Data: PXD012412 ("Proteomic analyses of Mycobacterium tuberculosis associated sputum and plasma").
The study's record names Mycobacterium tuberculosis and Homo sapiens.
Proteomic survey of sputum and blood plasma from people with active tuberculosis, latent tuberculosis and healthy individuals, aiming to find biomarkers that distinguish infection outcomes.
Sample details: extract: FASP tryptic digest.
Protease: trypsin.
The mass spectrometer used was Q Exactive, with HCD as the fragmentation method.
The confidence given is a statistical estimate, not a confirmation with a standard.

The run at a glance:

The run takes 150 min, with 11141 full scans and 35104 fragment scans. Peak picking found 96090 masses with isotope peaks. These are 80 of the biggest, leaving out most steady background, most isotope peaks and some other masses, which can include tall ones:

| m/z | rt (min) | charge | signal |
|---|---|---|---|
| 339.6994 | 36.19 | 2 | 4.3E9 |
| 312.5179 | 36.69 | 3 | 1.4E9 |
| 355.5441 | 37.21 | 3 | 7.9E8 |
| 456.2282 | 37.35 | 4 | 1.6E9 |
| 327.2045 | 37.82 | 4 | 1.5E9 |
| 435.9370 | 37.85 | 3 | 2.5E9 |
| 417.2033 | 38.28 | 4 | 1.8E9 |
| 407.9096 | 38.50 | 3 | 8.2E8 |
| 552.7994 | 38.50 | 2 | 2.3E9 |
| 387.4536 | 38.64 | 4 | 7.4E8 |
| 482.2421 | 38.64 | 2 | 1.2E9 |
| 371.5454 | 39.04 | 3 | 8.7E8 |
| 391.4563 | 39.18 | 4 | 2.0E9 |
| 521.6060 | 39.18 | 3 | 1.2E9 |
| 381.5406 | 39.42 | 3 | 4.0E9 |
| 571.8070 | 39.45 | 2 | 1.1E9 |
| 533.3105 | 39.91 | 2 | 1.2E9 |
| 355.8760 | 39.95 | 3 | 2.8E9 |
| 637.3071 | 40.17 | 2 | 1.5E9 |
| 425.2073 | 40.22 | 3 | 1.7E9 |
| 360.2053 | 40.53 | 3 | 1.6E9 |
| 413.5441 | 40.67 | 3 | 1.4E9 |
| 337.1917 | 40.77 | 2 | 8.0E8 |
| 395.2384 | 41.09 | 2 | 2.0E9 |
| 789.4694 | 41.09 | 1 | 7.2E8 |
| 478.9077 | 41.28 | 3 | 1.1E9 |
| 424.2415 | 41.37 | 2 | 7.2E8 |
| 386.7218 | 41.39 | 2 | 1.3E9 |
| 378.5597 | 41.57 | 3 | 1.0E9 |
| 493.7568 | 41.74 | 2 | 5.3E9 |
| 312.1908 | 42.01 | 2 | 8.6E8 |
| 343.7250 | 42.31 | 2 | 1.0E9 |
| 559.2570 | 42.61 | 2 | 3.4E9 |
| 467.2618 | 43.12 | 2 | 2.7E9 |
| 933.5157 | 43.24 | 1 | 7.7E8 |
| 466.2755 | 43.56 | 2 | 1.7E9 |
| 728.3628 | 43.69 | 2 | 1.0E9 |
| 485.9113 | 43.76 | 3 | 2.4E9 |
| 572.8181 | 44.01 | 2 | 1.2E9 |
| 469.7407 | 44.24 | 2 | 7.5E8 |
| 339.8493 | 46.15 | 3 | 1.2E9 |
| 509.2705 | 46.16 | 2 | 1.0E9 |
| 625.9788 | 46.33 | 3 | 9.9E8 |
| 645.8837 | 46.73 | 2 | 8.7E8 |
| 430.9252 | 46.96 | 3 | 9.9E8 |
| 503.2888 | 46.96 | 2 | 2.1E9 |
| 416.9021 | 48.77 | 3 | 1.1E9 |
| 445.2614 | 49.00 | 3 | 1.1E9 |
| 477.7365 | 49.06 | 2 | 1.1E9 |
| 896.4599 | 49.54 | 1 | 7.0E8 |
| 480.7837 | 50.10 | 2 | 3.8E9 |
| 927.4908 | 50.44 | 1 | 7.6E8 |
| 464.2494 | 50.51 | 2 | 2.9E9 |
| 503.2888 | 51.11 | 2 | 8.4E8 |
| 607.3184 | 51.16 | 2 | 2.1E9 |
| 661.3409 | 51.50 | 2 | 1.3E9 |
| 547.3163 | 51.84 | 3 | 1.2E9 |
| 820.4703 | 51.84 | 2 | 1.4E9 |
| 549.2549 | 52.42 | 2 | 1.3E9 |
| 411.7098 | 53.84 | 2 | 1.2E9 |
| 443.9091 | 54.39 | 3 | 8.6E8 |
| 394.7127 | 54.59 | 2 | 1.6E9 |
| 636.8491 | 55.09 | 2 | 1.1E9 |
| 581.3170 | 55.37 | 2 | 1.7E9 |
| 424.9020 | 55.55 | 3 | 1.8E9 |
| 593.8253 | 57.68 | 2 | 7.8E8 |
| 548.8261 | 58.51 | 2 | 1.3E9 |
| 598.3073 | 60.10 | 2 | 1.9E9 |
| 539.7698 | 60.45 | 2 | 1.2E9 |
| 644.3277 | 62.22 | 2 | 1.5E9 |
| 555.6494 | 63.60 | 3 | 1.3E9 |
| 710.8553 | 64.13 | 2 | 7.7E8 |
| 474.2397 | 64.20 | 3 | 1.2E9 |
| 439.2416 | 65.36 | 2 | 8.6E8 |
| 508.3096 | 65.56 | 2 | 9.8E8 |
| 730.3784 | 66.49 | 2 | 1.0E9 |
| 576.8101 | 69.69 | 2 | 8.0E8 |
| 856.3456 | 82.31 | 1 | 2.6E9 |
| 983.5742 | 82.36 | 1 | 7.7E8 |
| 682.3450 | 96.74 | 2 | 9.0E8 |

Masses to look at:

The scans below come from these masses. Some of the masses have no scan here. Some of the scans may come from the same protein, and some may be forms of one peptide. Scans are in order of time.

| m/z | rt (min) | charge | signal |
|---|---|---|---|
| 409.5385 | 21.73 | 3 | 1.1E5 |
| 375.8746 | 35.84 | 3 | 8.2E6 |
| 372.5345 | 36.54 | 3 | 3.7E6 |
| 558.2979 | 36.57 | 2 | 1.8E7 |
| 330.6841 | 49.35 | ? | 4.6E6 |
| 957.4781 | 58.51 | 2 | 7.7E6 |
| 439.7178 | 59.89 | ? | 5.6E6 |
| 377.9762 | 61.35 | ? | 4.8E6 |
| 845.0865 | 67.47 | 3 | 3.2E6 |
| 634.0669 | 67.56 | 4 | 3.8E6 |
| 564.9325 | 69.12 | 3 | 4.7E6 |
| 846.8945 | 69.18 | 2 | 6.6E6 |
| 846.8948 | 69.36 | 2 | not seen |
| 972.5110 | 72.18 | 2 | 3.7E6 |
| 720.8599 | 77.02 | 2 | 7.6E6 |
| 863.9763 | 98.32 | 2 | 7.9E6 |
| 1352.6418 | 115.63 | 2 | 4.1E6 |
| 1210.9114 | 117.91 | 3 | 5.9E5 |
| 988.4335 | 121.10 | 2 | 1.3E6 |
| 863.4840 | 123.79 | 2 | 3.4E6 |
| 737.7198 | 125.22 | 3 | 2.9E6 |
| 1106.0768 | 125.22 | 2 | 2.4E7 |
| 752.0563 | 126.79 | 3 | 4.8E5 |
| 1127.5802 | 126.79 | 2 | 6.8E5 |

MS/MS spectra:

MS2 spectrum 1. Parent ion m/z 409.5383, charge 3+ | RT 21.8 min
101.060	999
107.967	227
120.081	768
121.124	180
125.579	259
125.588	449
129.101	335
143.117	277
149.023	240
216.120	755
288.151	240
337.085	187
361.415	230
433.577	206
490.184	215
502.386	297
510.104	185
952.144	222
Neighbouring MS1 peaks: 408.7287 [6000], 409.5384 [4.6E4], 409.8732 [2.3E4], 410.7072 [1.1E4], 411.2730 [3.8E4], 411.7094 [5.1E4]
Shortlist:
1. KYWC(+57.02)RQGAR with an M+2 precursor - 30%
2. none of these - 70%
Protein: Polymeric immunoglobulin receptor (PIGR, P01833), if the peptide is right
Matched peaks:
mz,ion
216.120,y4(2+)

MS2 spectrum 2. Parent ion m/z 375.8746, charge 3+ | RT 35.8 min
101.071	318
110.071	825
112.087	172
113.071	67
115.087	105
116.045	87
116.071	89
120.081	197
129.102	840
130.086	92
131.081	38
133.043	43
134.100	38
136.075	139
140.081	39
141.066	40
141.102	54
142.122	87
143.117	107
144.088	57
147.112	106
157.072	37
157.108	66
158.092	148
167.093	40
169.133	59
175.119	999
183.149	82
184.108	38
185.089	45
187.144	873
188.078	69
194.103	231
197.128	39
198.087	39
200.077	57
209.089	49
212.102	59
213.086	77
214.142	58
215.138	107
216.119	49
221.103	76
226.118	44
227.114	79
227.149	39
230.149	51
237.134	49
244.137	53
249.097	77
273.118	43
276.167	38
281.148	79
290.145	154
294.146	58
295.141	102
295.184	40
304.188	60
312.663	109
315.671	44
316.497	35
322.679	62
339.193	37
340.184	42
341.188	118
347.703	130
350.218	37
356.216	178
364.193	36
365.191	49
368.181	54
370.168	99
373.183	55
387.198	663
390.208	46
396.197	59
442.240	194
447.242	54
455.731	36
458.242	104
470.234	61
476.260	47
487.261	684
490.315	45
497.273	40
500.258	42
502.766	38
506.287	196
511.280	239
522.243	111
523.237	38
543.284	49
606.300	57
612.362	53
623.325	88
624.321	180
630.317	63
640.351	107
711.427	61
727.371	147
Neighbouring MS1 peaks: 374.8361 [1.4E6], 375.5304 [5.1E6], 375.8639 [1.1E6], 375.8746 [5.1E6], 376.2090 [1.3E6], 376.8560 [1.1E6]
Shortlist:
1. NKRPSGVPDR - 99%
Protein: Immunoglobulin lambda-1 light chain (P0DOX8)
Matched peaks:
mz,ion
112.087,imm. R-17
113.071,b2-18(2+)
157.108,y1-18
158.092,y1-17
175.119,y1
194.103,y3(2+)
226.118,b2-17
273.118,y2-17
290.145,y2
364.193,y7(2+)
370.168,y3-17
387.198,y3
442.240,y8(2+)
506.287,y9(2+)
543.284,y5
623.325,b6-17
630.317,y6
640.351,b6
727.371,y7

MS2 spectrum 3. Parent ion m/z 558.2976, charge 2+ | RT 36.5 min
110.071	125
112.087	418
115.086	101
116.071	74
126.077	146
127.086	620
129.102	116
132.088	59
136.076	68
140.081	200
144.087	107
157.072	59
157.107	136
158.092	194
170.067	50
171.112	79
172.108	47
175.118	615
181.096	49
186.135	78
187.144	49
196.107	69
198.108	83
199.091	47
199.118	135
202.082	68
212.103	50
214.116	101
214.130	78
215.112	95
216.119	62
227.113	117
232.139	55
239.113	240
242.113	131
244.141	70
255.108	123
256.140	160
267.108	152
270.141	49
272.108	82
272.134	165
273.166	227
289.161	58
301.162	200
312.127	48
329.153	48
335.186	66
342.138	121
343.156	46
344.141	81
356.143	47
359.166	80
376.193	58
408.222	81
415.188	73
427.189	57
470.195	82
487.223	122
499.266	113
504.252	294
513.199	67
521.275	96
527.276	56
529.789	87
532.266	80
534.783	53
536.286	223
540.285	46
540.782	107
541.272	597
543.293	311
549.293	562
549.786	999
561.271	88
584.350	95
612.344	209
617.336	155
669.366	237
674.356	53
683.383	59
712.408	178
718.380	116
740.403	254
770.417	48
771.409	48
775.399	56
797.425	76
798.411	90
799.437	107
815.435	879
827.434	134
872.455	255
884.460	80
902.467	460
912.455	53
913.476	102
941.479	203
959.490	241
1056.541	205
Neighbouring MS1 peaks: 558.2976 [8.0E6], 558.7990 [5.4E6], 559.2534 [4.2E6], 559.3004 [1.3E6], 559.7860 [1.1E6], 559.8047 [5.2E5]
Shortlist:
1. GRLLDANSGGR - 98%
Protein: RNA-binding motif protein, X-linked-like-3 (RBMXL3, Q8N7X1)
Matched peaks:
mz,ion
112.087,imm. R-17
157.107,y1-18
158.092,y1-17
175.118,y1
186.135,a2
202.082,int SGG
214.130,b2
215.112,y2-17
232.139,y2
272.134,y3-17
289.161,y3
359.166,y4-17
376.193,y4
521.275,y10-17(2+)
529.789,y10(2+)
549.293,parent-18(2+)
549.786,parent-17(2+)
561.271,y6
712.408,a7
740.403,b7
799.437,a8
827.434,b8
884.460,b9
902.467,y9
913.476,a10
941.479,b10

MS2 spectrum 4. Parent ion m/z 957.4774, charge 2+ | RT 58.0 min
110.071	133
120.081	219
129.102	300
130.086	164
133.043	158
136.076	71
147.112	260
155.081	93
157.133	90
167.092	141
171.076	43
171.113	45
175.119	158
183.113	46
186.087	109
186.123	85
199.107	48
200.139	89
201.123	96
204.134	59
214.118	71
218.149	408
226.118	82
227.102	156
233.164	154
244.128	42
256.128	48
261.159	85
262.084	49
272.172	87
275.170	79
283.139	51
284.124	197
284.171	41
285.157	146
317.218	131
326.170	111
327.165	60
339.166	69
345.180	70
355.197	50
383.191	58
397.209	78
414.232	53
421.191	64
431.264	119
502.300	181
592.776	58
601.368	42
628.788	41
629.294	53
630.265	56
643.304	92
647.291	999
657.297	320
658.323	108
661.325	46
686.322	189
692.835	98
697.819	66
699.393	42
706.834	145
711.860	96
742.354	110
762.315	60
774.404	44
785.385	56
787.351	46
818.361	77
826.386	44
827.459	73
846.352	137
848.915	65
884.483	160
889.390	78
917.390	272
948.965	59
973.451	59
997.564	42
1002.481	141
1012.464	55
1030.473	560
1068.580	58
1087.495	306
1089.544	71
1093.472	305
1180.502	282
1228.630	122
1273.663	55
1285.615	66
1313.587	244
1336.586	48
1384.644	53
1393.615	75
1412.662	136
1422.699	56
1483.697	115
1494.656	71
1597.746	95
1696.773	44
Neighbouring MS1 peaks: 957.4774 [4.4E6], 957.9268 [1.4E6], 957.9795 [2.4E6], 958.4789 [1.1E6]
Shortlist:
1. GSVTFH(+57.02)C(+57.02)ALGPEVANVAK - 90%
Protein: Polymeric immunoglobulin receptor (PIGR, P01833)
Matched peaks:
mz,ion
110.071,imm. H
120.081,imm. F
129.102,y1-18
130.086,y1-17
133.043,imm. C(cam)
147.112,y1
155.081,int GP
171.113,int LG
186.087,int AN
186.123,int NV-28
199.107,int PE-28
200.139,y2-18
201.123,y2-17
214.118,int NV
218.149,y2
226.118,b3-18
227.102,int PE
244.128,b3
284.124,int GPE
285.157,int VAN
317.218,y3
326.170,int PEV
327.165,b4-18
345.180,b4
383.191,int GPEV
397.209,int LGPE
414.232,y4-17
431.264,y4
502.300,y5
592.776,b11(2+)
601.368,y6
657.297,b12(2+)
686.322,b6
697.819,b13-18(2+)
706.834,b13(2+)
711.860,y13(2+)
742.354,b14(2+)
785.385,y14(2+)
818.361,a7
827.459,y8
846.352,b7
848.915,b16(2+)
884.483,y9
917.390,b8
948.965,parent-17(2+)
997.564,y10
1002.481,a9
1012.464,b9-18
1030.473,b9
1087.495,b10
1228.630,y12
1313.587,b12
1412.662,b13
1422.699,y13
1483.697,b14
1597.746,b15

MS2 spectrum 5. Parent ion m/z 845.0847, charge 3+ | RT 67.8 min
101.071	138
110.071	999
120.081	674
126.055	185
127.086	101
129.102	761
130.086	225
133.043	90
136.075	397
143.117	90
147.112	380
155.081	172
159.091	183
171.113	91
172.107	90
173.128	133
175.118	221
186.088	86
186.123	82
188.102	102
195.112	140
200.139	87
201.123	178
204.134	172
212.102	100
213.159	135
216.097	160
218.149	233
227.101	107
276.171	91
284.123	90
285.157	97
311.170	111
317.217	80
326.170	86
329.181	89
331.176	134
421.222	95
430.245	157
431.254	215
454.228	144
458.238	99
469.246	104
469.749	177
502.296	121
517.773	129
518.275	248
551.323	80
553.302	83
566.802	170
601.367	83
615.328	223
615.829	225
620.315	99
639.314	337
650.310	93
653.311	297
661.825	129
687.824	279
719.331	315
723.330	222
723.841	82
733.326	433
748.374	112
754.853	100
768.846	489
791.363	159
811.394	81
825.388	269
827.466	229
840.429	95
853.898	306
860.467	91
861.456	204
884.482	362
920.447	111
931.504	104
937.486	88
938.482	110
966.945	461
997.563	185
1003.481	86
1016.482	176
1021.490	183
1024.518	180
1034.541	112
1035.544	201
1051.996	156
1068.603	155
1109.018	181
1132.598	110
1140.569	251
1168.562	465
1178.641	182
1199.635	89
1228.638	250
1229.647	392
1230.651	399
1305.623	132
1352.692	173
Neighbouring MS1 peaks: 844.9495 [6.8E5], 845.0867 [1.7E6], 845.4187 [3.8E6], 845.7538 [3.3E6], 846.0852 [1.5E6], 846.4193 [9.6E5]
Compared with scan 4, the neutral mass is about 619.29 Da heavier. The peaks in common include that scan's y3, y4, y5, y6, y8, y9, y10 and y12. Shifted by that mass, divided by the ion's charge: that scan's b6 to 1305.623 (b11 here), b12(2+) to 966.945 (b17(2+) here), b13(2+) to 1016.482 (b18(2+) here), b14(2+) to 1051.996 (b19(2+) here).
Shortlist:
1. YEDLRGSVTFHC(+57.02)ALGPEVANVAK - 99%
Protein: Polymeric immunoglobulin receptor (PIGR, P01833)
Matched peaks:
mz,ion
110.071,imm. H
120.081,imm. F
127.086,int GP-28
129.102,y1-18
130.086,y1-17
133.043,imm. C(cam)
136.075,imm. Y
143.117,int LG-28
147.112,y1
155.081,int GP
171.113,int LG
186.088,int AN
200.139,y2-18
201.123,y2-17
218.149,y2
227.101,int PE
284.123,int GPE
285.157,int VAN
317.217,y3
326.170,int PEV
431.254,y4
502.296,y5
601.367,y6
653.311,b11(2+)
733.326,b12(2+)
748.374,y14-17(2+)
768.846,b13(2+)
825.388,b14(2+)
827.466,y8
853.898,b15(2+)
884.482,y9
920.447,b8
966.945,b17(2+)
997.563,y10
1003.481,b9-18
1016.482,b18(2+)
1021.490,b9
1051.996,b19(2+)
1068.603,y11
1109.018,b20(2+)
1140.569,a10
1168.562,b10
1228.638,y12
1305.623,b11

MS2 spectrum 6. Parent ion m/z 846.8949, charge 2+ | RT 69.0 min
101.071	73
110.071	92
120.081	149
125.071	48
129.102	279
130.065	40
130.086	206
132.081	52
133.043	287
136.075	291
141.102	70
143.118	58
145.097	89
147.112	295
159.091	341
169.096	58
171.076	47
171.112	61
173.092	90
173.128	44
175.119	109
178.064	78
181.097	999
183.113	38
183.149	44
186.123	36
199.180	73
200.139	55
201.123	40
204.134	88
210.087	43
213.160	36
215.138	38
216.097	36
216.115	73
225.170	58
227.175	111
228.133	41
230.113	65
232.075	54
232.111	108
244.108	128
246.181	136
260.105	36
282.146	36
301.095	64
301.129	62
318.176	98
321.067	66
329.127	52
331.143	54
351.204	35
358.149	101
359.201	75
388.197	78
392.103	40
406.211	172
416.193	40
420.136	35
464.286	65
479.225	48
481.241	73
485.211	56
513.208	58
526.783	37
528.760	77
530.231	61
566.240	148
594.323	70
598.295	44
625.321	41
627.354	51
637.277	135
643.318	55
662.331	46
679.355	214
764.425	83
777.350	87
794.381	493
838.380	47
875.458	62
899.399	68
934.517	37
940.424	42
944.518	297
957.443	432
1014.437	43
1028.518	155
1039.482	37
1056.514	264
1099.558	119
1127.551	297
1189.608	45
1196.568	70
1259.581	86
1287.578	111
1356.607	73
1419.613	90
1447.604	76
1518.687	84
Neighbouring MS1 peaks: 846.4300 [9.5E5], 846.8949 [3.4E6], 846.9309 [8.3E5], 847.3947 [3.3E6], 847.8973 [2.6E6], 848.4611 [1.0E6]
Shortlist:
1. RIFFDDYVAC(+57.02)C(+57.02)VK - 99%
Protein: Grancalcin (GCA, P28676)
Matched peaks:
mz,ion
120.081,imm. F
129.102,y1-18
130.086,y1-17
133.043,imm. C(cam)
136.075,imm. Y
147.112,y1
246.181,y2
331.143,int VAC(+57.02)
388.197,y3-18
392.103,int AC(+57.02)C(+57.02)
406.211,y3
420.136,int C(+57.02)C(+57.02)V
479.225,b7(2+)
528.760,b8(2+)
566.240,y4
637.277,y5
662.331,b5-17
679.355,b5
777.350,b6-17
794.381,b6
838.380,parent-17(2+)
940.424,b7-17
957.443,b7
1014.437,y8
1028.518,a8
1039.482,b8-17
1056.514,b8
1099.558,a9
1127.551,b9
1259.581,a10
1287.578,b10
1419.613,a11
1447.604,b11

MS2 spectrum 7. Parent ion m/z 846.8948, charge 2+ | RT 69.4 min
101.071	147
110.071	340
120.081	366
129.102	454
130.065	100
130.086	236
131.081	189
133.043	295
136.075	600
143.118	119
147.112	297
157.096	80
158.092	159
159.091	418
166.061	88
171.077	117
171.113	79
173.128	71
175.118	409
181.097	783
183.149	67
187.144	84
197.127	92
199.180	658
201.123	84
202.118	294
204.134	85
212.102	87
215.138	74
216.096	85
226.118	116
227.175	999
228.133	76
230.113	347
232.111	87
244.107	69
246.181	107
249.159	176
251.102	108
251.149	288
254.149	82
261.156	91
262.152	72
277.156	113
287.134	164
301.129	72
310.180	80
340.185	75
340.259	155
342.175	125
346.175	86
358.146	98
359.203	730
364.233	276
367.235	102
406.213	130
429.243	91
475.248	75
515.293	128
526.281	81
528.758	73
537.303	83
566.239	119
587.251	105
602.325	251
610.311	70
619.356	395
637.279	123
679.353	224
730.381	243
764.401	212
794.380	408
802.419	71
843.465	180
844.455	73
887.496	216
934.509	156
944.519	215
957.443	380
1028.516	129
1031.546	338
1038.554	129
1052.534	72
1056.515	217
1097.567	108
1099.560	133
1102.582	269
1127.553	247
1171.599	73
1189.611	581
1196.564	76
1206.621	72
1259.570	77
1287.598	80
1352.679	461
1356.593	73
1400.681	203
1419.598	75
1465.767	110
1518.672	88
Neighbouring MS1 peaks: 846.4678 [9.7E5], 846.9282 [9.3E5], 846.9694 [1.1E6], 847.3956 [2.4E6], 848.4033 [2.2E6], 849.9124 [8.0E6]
The same precursor as scan 6 and at about the same time. Shared peaks include scan 6's b8(2+), b9, b10, y1, y2, y3, y4 and y5.
Shortlist:
1. RIFFDDYVAC(+57.02)C(+57.02)VK - 99%
Protein: Grancalcin (GCA, P28676)
Matched peaks:
mz,ion
120.081,imm. F
129.102,y1-18
130.086,y1-17
133.043,imm. C(cam)
136.075,imm. Y
147.112,y1
246.181,y2
406.213,y3
528.758,b8(2+)
566.239,y4
637.279,y5
679.353,b5
794.380,b6
957.443,b7
1028.516,a8
1056.515,b8
1099.560,a9
1127.553,b9
1287.598,b10
1518.672,y12-18

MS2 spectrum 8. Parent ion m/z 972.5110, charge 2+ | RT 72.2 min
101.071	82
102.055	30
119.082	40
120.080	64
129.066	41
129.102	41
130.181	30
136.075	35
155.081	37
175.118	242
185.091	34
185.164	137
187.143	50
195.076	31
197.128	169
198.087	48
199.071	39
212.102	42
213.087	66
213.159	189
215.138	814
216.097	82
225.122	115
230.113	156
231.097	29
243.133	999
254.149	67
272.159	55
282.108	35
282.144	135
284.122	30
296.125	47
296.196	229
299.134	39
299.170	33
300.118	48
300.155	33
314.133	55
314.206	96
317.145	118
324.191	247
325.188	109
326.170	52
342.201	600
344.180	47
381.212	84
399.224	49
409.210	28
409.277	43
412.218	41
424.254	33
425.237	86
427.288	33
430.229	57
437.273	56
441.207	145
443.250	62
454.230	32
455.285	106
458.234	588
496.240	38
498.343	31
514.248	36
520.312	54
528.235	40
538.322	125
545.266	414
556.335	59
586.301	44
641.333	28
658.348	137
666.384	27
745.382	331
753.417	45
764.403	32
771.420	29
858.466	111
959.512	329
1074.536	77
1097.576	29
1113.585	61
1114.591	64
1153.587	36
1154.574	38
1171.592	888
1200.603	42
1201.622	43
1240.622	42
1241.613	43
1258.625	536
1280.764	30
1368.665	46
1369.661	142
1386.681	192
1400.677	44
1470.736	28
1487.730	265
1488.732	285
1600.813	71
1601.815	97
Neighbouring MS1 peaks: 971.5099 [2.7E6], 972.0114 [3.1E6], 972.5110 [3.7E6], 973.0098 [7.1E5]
Shortlist:
1. EIVMTQSPPTLSLSPGER with an M+2 precursor - 90%
Matched peaks:
mz,ion
101.071,imm. Q
102.055,a1
155.081,int PG
175.118,y1
185.091,int SP
185.164,int IV-28
198.087,int QS-18
212.102,int TQ-18
213.159,int IV
215.138,a2
216.097,int QS
225.122,b2-18
230.113,int TQ
243.133,b2
282.144,int SPP
284.122,int PGE
299.134,int TQS-18
314.206,a3
317.145,int TQS
324.191,b3-18
342.201,b3
399.224,int PTLS
441.207,y4-17
458.234,y4
528.235,y5-17
545.266,y5
658.348,y6
745.382,y7
858.466,y8
959.512,y9

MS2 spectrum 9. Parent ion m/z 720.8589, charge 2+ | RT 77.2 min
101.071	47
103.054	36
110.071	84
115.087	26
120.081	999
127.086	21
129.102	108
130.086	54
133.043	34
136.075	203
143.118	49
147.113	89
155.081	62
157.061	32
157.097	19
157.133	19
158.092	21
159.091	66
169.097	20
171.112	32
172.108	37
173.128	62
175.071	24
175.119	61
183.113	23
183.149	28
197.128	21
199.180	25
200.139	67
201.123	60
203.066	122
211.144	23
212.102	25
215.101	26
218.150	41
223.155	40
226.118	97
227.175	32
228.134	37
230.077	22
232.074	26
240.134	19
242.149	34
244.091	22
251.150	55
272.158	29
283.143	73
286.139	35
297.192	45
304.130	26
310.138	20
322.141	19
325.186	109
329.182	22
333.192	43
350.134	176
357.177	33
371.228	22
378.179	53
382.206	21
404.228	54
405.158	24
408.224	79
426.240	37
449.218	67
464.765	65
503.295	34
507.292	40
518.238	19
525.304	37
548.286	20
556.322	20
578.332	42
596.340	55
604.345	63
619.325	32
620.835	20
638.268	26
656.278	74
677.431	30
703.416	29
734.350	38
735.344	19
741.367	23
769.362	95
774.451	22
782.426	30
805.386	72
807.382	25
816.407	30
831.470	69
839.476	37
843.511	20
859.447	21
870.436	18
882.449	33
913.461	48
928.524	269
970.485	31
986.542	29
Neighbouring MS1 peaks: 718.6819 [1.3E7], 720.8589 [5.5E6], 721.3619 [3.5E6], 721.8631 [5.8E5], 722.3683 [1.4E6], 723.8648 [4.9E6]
Shortlist:
1. SDFYPGAVTVAWK - 99%
Protein: Immunoglobulin lambda-1 light chain (P0DOX8) (or a close relative)
Matched peaks:
mz,ion
120.081,imm. F
127.086,int PG-28
129.102,y1-18
130.086,y1-17
136.075,imm. Y
143.118,int AV-28
147.113,y1
155.081,int PG
159.091,imm. W
171.112,int AV
173.128,int VT-28
175.071,a2
183.113,int VT-18
201.123,int VT
203.066,b2
226.118,int PGA
228.134,int GAV
272.158,int AVT
322.141,a3
325.186,int PGAV
329.182,int GAVT
333.192,y2
350.134,b3
371.228,int AVTV
404.228,y3
464.765,y9(2+)
503.295,y4
525.304,int PGAVTV
604.345,y5
703.416,y6
774.451,y7
831.470,y8
928.524,y9

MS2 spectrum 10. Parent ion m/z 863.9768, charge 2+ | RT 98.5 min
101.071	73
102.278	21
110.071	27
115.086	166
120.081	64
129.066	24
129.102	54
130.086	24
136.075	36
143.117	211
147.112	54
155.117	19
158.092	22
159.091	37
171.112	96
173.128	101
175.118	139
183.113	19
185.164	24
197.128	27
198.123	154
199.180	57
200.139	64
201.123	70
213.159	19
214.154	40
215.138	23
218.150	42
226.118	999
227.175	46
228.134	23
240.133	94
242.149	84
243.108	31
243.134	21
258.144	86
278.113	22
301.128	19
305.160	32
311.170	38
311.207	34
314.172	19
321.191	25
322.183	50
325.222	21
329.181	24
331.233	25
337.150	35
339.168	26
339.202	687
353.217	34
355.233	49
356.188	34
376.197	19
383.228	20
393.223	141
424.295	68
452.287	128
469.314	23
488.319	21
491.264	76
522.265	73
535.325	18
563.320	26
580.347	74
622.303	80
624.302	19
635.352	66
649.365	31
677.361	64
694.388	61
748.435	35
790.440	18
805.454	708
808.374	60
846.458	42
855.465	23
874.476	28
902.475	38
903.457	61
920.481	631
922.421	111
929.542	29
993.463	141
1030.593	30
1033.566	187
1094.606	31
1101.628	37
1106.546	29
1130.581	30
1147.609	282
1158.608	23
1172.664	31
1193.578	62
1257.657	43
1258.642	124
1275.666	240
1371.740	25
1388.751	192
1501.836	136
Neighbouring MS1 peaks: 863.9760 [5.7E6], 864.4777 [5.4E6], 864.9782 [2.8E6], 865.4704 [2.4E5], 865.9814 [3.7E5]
Shortlist:
1. PQLLQNIN(+0.98)GIIEAFR - 99%
Protein: Cornulin (CRNN, Q9UBG3)
Matched peaks:
mz,ion
101.071,imm. Q
120.081,imm. F
143.117,int GI-28
158.092,y1-17
171.112,int GI
175.118,y1
198.123,a2
199.180,int LL-28
200.139,int NI-28
214.154,int QL-28
215.138,int IE-28
226.118,b2
227.175,int LL
228.134,int NI
242.149,int QL
243.108,int QN
243.134,int IE
305.160,y2-17
311.207,a3
314.172,int IEA
321.191,b3-18
322.183,y2
339.202,b3
355.233,int QLL
376.197,y3-17
393.223,y3
452.287,b4
522.265,y4
563.320,b5-17
580.347,b5
635.352,y5
677.361,b6-17
694.388,b6
748.435,y6
790.440,b7-17
805.454,y7
855.465,parent-17(2+)
902.475,y8-18
903.457,y8-17
920.481,y8
1033.566,y9
1130.581,y10-17
1147.609,y10
1257.657,y11-18
1258.642,y11-17
1275.666,y11
1388.751,y12
1501.836,y13

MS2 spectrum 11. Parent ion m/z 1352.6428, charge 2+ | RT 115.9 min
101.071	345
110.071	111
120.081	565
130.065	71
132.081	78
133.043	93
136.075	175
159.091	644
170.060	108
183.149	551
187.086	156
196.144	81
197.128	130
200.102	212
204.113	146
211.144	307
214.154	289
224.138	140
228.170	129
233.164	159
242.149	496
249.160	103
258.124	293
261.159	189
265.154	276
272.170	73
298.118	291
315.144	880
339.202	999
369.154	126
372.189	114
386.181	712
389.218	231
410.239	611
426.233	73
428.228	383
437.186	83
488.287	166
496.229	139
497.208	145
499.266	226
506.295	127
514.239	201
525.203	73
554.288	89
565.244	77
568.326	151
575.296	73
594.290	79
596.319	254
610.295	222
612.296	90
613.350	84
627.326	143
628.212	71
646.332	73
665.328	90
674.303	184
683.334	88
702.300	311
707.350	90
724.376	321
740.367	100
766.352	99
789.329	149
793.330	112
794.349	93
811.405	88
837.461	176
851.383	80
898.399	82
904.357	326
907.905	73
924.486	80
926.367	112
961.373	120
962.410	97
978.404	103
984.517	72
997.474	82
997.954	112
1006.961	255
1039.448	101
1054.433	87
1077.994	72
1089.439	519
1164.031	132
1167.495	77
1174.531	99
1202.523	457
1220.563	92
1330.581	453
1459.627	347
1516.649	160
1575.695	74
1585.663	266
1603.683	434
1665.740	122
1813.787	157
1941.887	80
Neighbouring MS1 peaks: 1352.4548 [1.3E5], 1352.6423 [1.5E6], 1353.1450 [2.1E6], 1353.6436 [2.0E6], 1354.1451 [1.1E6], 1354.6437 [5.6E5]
Shortlist:
1. YLC(+57.02)GAHSDGQLQEGSPIQAWQLFV - 99%
Protein: Polymeric immunoglobulin receptor (PIGR, P01833)
Matched peaks:
mz,ion
101.071,imm. Q
110.071,imm. H
120.081,imm. F
133.043,imm. C(cam)
136.075,imm. Y
159.091,imm. W
249.160,a2
265.154,y2
339.202,int PIQ
386.181,int QAW
389.218,int QLF
410.239,int PIQA
426.233,int SPIQ
428.228,int WQL
437.186,b3
488.287,y4-18
499.266,int IQAW
506.295,y4
514.239,int QAWQ
565.244,b5
575.296,int WQLF
596.319,int PIQAW
674.303,a6
702.300,b6
724.376,int PIQAWQ
789.329,b7
793.330,b15-18(2+)
898.399,b17-18(2+)
904.357,b8
961.373,b9
997.954,b19-18(2+)
1006.961,b19(2+)
1089.439,b10
1164.031,b21(2+)
1174.531,a11
1202.523,b11
1220.563,b22(2+)
1330.581,b12
1459.627,b13
1516.649,b14
1585.663,b15-18
1603.683,b15
1813.787,b17
1941.887,b18

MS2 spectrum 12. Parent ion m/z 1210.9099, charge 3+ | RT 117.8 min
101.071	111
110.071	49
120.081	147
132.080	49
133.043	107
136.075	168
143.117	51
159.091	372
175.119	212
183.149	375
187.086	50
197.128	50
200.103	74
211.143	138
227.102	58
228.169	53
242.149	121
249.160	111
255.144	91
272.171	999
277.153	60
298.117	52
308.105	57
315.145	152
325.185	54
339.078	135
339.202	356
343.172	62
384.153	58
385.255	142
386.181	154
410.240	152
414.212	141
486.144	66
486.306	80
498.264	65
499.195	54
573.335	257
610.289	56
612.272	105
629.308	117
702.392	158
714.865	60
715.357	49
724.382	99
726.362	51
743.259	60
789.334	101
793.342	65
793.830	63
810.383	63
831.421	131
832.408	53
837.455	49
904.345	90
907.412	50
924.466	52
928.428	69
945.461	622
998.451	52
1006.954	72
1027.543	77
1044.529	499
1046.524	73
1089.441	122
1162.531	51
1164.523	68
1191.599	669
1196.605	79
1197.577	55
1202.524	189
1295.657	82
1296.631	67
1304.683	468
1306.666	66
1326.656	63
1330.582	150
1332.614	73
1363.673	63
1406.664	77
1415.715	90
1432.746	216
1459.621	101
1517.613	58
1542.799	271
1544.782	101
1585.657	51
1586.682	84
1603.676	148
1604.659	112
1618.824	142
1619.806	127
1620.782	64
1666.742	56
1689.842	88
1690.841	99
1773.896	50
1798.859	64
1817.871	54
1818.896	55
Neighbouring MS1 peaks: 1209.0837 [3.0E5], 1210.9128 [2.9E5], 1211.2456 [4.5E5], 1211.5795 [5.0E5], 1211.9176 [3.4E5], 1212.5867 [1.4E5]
Compared with scan 11, the neutral mass is about 926.44 Da heavier. Shared peaks include scan 11's b7, b10, b11, b12, b13, b15 and b19(2+). Shifted by that mass: scan 11's y2 to 1191.599 (y10 here), y4 to 1432.746 (y12 here).
Shortlist:
1. YLC(+57.02)GAHSDGQLQEGSPIQAWQLFVNEESTIPR - 99%
Protein: Polymeric immunoglobulin receptor (PIGR, P01833)
Matched peaks:
mz,ion
101.071,imm. Q
110.071,imm. H
120.081,imm. F
133.043,imm. C(cam)
136.075,imm. Y
159.091,imm. W
175.119,y1
183.149,int PI-28
200.103,int QA
211.143,int PI
242.149,int QL
249.160,a2
255.144,y2-17
272.171,y2
277.153,b2
315.145,int WQ
339.202,int PIQ
385.255,y3
386.181,int QAW
410.240,int PIQA
486.306,y4
573.335,y5
789.334,b7
793.342,b15-18(2+)
793.830,b15-17(2+)
831.421,y7
907.412,b17(2+)
928.428,y8-17
945.461,y8
998.451,b19-17(2+)
1006.954,b19(2+)
1044.529,y9
1089.441,b10
1191.599,y10
1202.524,b11
1304.683,y11
1330.582,b12
1415.715,y12-17
1432.746,y12
1459.621,b13
1585.657,b15-18
1603.676,b15
1618.824,y13
1689.842,y14
1690.841,y14 13C

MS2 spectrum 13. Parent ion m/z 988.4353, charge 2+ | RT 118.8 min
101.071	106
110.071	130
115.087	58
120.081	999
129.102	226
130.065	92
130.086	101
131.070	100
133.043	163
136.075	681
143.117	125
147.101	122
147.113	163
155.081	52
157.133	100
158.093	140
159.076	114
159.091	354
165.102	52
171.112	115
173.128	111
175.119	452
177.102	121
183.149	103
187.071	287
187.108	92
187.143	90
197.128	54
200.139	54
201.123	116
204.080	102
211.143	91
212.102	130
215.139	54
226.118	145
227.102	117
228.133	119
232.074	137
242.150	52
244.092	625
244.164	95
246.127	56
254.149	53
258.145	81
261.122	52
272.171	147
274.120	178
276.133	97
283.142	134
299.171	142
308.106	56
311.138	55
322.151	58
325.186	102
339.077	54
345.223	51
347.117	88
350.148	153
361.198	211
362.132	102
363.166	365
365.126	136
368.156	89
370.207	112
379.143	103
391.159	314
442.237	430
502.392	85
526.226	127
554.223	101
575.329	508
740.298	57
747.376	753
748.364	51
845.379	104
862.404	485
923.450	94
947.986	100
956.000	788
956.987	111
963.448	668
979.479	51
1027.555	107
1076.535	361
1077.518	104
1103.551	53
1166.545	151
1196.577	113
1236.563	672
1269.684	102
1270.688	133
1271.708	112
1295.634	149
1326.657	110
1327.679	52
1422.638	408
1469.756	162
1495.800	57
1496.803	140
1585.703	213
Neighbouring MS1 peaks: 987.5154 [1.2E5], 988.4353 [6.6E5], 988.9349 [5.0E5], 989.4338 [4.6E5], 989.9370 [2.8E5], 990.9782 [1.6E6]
Shortlist:
1. DAGFYWC(+57.02)LTN(+0.98)GDTLWR - 99%
Protein: Polymeric immunoglobulin receptor (PIGR, P01833)
Matched peaks:
mz,ion
120.081,imm. F
133.043,imm. C(cam)
136.075,imm. Y
158.093,y1-17
159.076,a2
159.091,imm. W
175.119,y1
187.071,b2
187.143,int LT-28
197.128,int LT-18
215.139,int LT
244.092,b3
246.127,int C(+57.02)L-28
274.120,int C(+57.02)L
276.133,int AGF
283.142,int FY-28
311.138,int FY
322.151,int YW-28
347.117,int WC(+57.02)
350.148,int YW
361.198,y2
363.166,a4
368.156,int GFY
391.159,b4
526.226,a5
554.223,b5
575.329,y4
740.298,b6
747.376,y6
845.379,y7-17
862.404,y7
963.448,y8
1076.535,y9
1236.563,y10
1422.638,y11
1585.703,y12

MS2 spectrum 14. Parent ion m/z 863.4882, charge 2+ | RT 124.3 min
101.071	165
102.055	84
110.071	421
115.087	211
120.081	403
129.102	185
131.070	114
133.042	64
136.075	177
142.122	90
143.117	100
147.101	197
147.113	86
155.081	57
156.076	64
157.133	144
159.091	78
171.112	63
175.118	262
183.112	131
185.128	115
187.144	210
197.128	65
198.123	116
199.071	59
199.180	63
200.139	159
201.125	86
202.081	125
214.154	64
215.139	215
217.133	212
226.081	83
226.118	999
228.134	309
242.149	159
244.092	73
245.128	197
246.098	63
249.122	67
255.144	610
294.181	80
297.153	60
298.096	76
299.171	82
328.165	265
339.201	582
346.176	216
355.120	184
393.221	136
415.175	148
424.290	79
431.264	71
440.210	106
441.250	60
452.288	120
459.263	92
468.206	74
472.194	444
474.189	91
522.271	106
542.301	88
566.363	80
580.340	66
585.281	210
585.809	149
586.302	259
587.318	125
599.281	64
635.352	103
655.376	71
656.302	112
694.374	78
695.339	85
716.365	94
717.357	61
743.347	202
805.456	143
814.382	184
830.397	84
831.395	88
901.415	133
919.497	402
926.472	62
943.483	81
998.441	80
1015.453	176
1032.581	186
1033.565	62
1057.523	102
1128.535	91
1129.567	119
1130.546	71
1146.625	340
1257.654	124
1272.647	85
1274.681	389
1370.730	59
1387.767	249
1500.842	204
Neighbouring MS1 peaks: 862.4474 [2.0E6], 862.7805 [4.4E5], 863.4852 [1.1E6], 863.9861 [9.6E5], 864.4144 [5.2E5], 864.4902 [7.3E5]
Against scan 10, the neutral mass is about 0.98 Da lighter. The peaks in common include that scan's b3, b4, b5, y1, y3, y4, y5 and y7. Moved by the same mass: that scan's y8 to 919.497, y9 to 1032.581, y10 to 1146.625, y11 to 1274.681, y12 to 1387.767.
Shortlist:
1. PQLLQNINGIIEAFR - 90%
Protein: Cornulin (CRNN, Q9UBG3)
Matched peaks:
mz,ion
101.071,imm. Q
102.055,imm. E
120.081,imm. F
175.118,y1
198.123,a2
226.118,b2
339.201,b3
393.221,y3
424.290,a4
452.288,b4
522.271,y4
580.340,b5
635.352,y5
805.456,y7
919.497,y8
1032.581,y9
1146.625,y10
1257.654,y11-17
1274.681,y11
1370.730,y12-17
1387.767,y12
1500.842,y13

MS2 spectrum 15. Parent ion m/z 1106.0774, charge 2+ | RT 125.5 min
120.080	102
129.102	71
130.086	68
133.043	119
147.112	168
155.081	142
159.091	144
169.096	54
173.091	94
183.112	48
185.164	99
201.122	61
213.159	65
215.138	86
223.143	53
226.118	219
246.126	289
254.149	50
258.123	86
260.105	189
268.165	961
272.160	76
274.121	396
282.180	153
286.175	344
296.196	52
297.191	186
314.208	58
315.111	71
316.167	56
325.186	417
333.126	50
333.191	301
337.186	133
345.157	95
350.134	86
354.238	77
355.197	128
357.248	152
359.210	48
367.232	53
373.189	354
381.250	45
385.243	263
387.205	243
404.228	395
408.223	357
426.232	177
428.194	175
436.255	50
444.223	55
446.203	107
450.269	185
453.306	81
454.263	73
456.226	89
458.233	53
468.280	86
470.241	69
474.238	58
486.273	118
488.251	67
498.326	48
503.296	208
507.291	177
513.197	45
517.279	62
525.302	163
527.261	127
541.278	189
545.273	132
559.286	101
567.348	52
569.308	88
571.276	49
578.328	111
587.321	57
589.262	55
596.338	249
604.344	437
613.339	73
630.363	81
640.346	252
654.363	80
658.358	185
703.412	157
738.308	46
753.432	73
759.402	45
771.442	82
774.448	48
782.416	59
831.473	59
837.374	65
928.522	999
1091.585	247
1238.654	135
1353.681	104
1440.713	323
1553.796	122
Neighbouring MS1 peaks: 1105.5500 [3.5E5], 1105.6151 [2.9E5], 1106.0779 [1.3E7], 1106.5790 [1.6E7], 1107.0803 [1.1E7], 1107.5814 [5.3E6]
Relative to scan 9, the neutral mass is about 770.44 Da heavier. Recurring here: scan 9's y2, y3, y4, y5, y6, y7, y8 and y9.
Shortlist:
1. ATLVC(+57.02)LISDFYPGAVTVAWK - 99%
Protein: Immunoglobulin lambda-1 light chain (P0DOX8) (or a close relative)
Matched peaks:
mz,ion
120.080,imm. F
129.102,y1-18
130.086,y1-17
133.043,imm. C(cam)
147.112,y1
155.081,b2-18
159.091,imm. W
173.091,b2
183.112,int IS-18
185.164,int LV-28
201.122,int IS
213.159,int LV
215.138,int TL
226.118,int PGA
246.126,int C(+57.02)L-28
254.149,int AVT-18
258.123,int AW
260.105,int VC(+57.02)
268.165,b3-18
272.160,int AVT
274.121,int C(+57.02)L
286.175,b3
296.196,int TLV-18
314.208,int TLV
316.167,y2-17
325.186,int PGAV
333.191,y2
350.134,int SDF
357.248,a4
367.232,b4-18
373.189,int LVC(+57.02)
385.243,b4
387.205,y3-17
404.228,y3
426.232,int PGAVT
474.238,int TLVC(+57.02)
486.273,y4-17
503.296,y4
513.197,int SDFY
517.279,a5
525.302,int PGAVTV
527.261,b5-18
545.273,b5
587.321,y5-17
604.344,y5
630.363,a6
640.346,b6-18
658.358,b6
703.412,y6
753.432,b7-18
771.442,b7
774.448,y7
831.473,y8
928.522,y9
1091.585,y10
1238.654,y11
1353.681,y12
1440.713,y13
1553.796,y14

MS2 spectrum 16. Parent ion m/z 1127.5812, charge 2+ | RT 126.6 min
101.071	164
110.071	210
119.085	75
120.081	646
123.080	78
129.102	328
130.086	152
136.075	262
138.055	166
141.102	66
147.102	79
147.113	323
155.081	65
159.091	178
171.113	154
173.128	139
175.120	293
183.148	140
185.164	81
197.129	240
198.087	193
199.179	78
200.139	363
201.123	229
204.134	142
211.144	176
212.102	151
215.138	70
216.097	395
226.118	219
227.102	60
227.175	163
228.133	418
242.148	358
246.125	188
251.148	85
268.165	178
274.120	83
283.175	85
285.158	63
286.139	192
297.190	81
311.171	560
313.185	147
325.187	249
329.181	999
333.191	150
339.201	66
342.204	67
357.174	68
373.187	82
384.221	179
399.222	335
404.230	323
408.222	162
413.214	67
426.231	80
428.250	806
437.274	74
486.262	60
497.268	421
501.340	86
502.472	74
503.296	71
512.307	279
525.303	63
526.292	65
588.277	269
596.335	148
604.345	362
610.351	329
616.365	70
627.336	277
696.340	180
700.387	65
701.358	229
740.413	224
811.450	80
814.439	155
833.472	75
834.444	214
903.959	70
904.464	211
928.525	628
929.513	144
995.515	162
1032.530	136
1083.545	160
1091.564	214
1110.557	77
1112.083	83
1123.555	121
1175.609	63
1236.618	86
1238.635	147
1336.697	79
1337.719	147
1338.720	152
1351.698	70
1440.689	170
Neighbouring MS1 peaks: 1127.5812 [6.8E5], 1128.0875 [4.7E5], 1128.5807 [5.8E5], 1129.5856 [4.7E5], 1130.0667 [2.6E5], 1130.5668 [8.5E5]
Against scan 15, this peptide measures about 43.01 Da heavier. Recurring here: scan 15's y1, y2, y3, y4, y5, y9, y11 and y13. Shifted by that mass: scan 15's b2 to 216.097, b3 to 329.181, b4 to 428.250, b5 to 588.277, b6 to 701.358.
Shortlist:
1. (+43.01)-ATLVC(+57.02)LISDFYPGAVTVAWK - 90%
Protein: Immunoglobulin lambda-1 light chain (P0DOX8) (or a close relative)
Matched peaks:
mz,ion
120.081,imm. F
129.102,y1-18
130.086,y1-17
136.075,imm. Y
147.113,y1
159.091,imm. W
198.087,b2-18
216.097,b2
226.118,int PGA
228.133,int GAV
311.171,b3-18
325.187,int PGAV
329.181,b3
333.191,y2
373.187,int LVC(+57.02)
404.230,y3
426.231,int PGAVT
428.250,b4
486.262,y4-17
503.296,y4
525.303,int PGAVTV
588.277,b5
604.345,y5
701.358,b6
814.439,b7
928.525,y9
1238.635,y11
1440.689,y13

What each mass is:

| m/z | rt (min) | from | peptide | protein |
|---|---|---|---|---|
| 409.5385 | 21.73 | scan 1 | KYWC(+57.02)RQGAR with an M+2 precursor (only a guess) | PIGR, if the peptide is right |
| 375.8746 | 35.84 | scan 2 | NKRPSGVPDR | Immunoglobulin lambda-1 light chain (P0DOX8) |
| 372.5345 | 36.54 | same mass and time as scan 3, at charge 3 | GRLLDANSGGR | RBMXL3 |
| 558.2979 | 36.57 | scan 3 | GRLLDANSGGR | RBMXL3 |
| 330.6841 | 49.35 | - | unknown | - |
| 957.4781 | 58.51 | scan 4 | GSVTFH(+57.02)C(+57.02)ALGPEVANVAK | PIGR |
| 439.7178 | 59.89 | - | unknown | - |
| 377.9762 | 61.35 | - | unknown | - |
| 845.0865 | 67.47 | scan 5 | YEDLRGSVTFHC(+57.02)ALGPEVANVAK | PIGR |
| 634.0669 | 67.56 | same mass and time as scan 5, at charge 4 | YEDLRGSVTFHC(+57.02)ALGPEVANVAK | PIGR |
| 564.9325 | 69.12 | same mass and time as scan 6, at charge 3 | RIFFDDYVAC(+57.02)C(+57.02)VK | GCA |
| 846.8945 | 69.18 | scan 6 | RIFFDDYVAC(+57.02)C(+57.02)VK | GCA |
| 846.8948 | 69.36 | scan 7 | RIFFDDYVAC(+57.02)C(+57.02)VK | GCA |
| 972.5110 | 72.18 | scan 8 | EIVMTQSPPTLSLSPGER with an M+2 precursor | - |
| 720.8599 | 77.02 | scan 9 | SDFYPGAVTVAWK | Immunoglobulin lambda-1 light chain (P0DOX8) (or a close relative) |
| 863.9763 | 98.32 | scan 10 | PQLLQNIN(+0.98)GIIEAFR | CRNN |
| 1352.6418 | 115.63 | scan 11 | YLC(+57.02)GAHSDGQLQEGSPIQAWQLFV | PIGR |
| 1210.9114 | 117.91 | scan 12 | YLC(+57.02)GAHSDGQLQEGSPIQAWQLFVNEESTIPR | PIGR |
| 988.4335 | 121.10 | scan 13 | DAGFYWC(+57.02)LTN(+0.98)GDTLWR | PIGR |
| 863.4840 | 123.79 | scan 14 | PQLLQNINGIIEAFR | CRNN |
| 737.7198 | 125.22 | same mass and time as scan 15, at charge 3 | ATLVC(+57.02)LISDFYPGAVTVAWK | Immunoglobulin lambda-1 light chain (P0DOX8) (or a close relative) |
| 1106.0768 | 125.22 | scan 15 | ATLVC(+57.02)LISDFYPGAVTVAWK | Immunoglobulin lambda-1 light chain (P0DOX8) (or a close relative) |
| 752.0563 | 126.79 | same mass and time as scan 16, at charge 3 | (+43.01)-ATLVC(+57.02)LISDFYPGAVTVAWK | Immunoglobulin lambda-1 light chain (P0DOX8) (or a close relative) |
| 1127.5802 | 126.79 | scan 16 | (+43.01)-ATLVC(+57.02)LISDFYPGAVTVAWK | Immunoglobulin lambda-1 light chain (P0DOX8) (or a close relative) |

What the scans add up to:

- Scans 2, 9, 15 and 16: 3 peptides of Immunoglobulin lambda-1 light chain (P0DOX8). These scans cover residues 54-63 and 134-153 of its 216 residues. 2 of the peptides could also come from a close relative.
- Scans 4, 5, 11, 12 and 13: 5 peptides of Polymeric immunoglobulin receptor (PIGR, P01833). These scans cover residues 246-268, 323-354 and 435-450 of its 764 residues. Scan 1 may belong here too.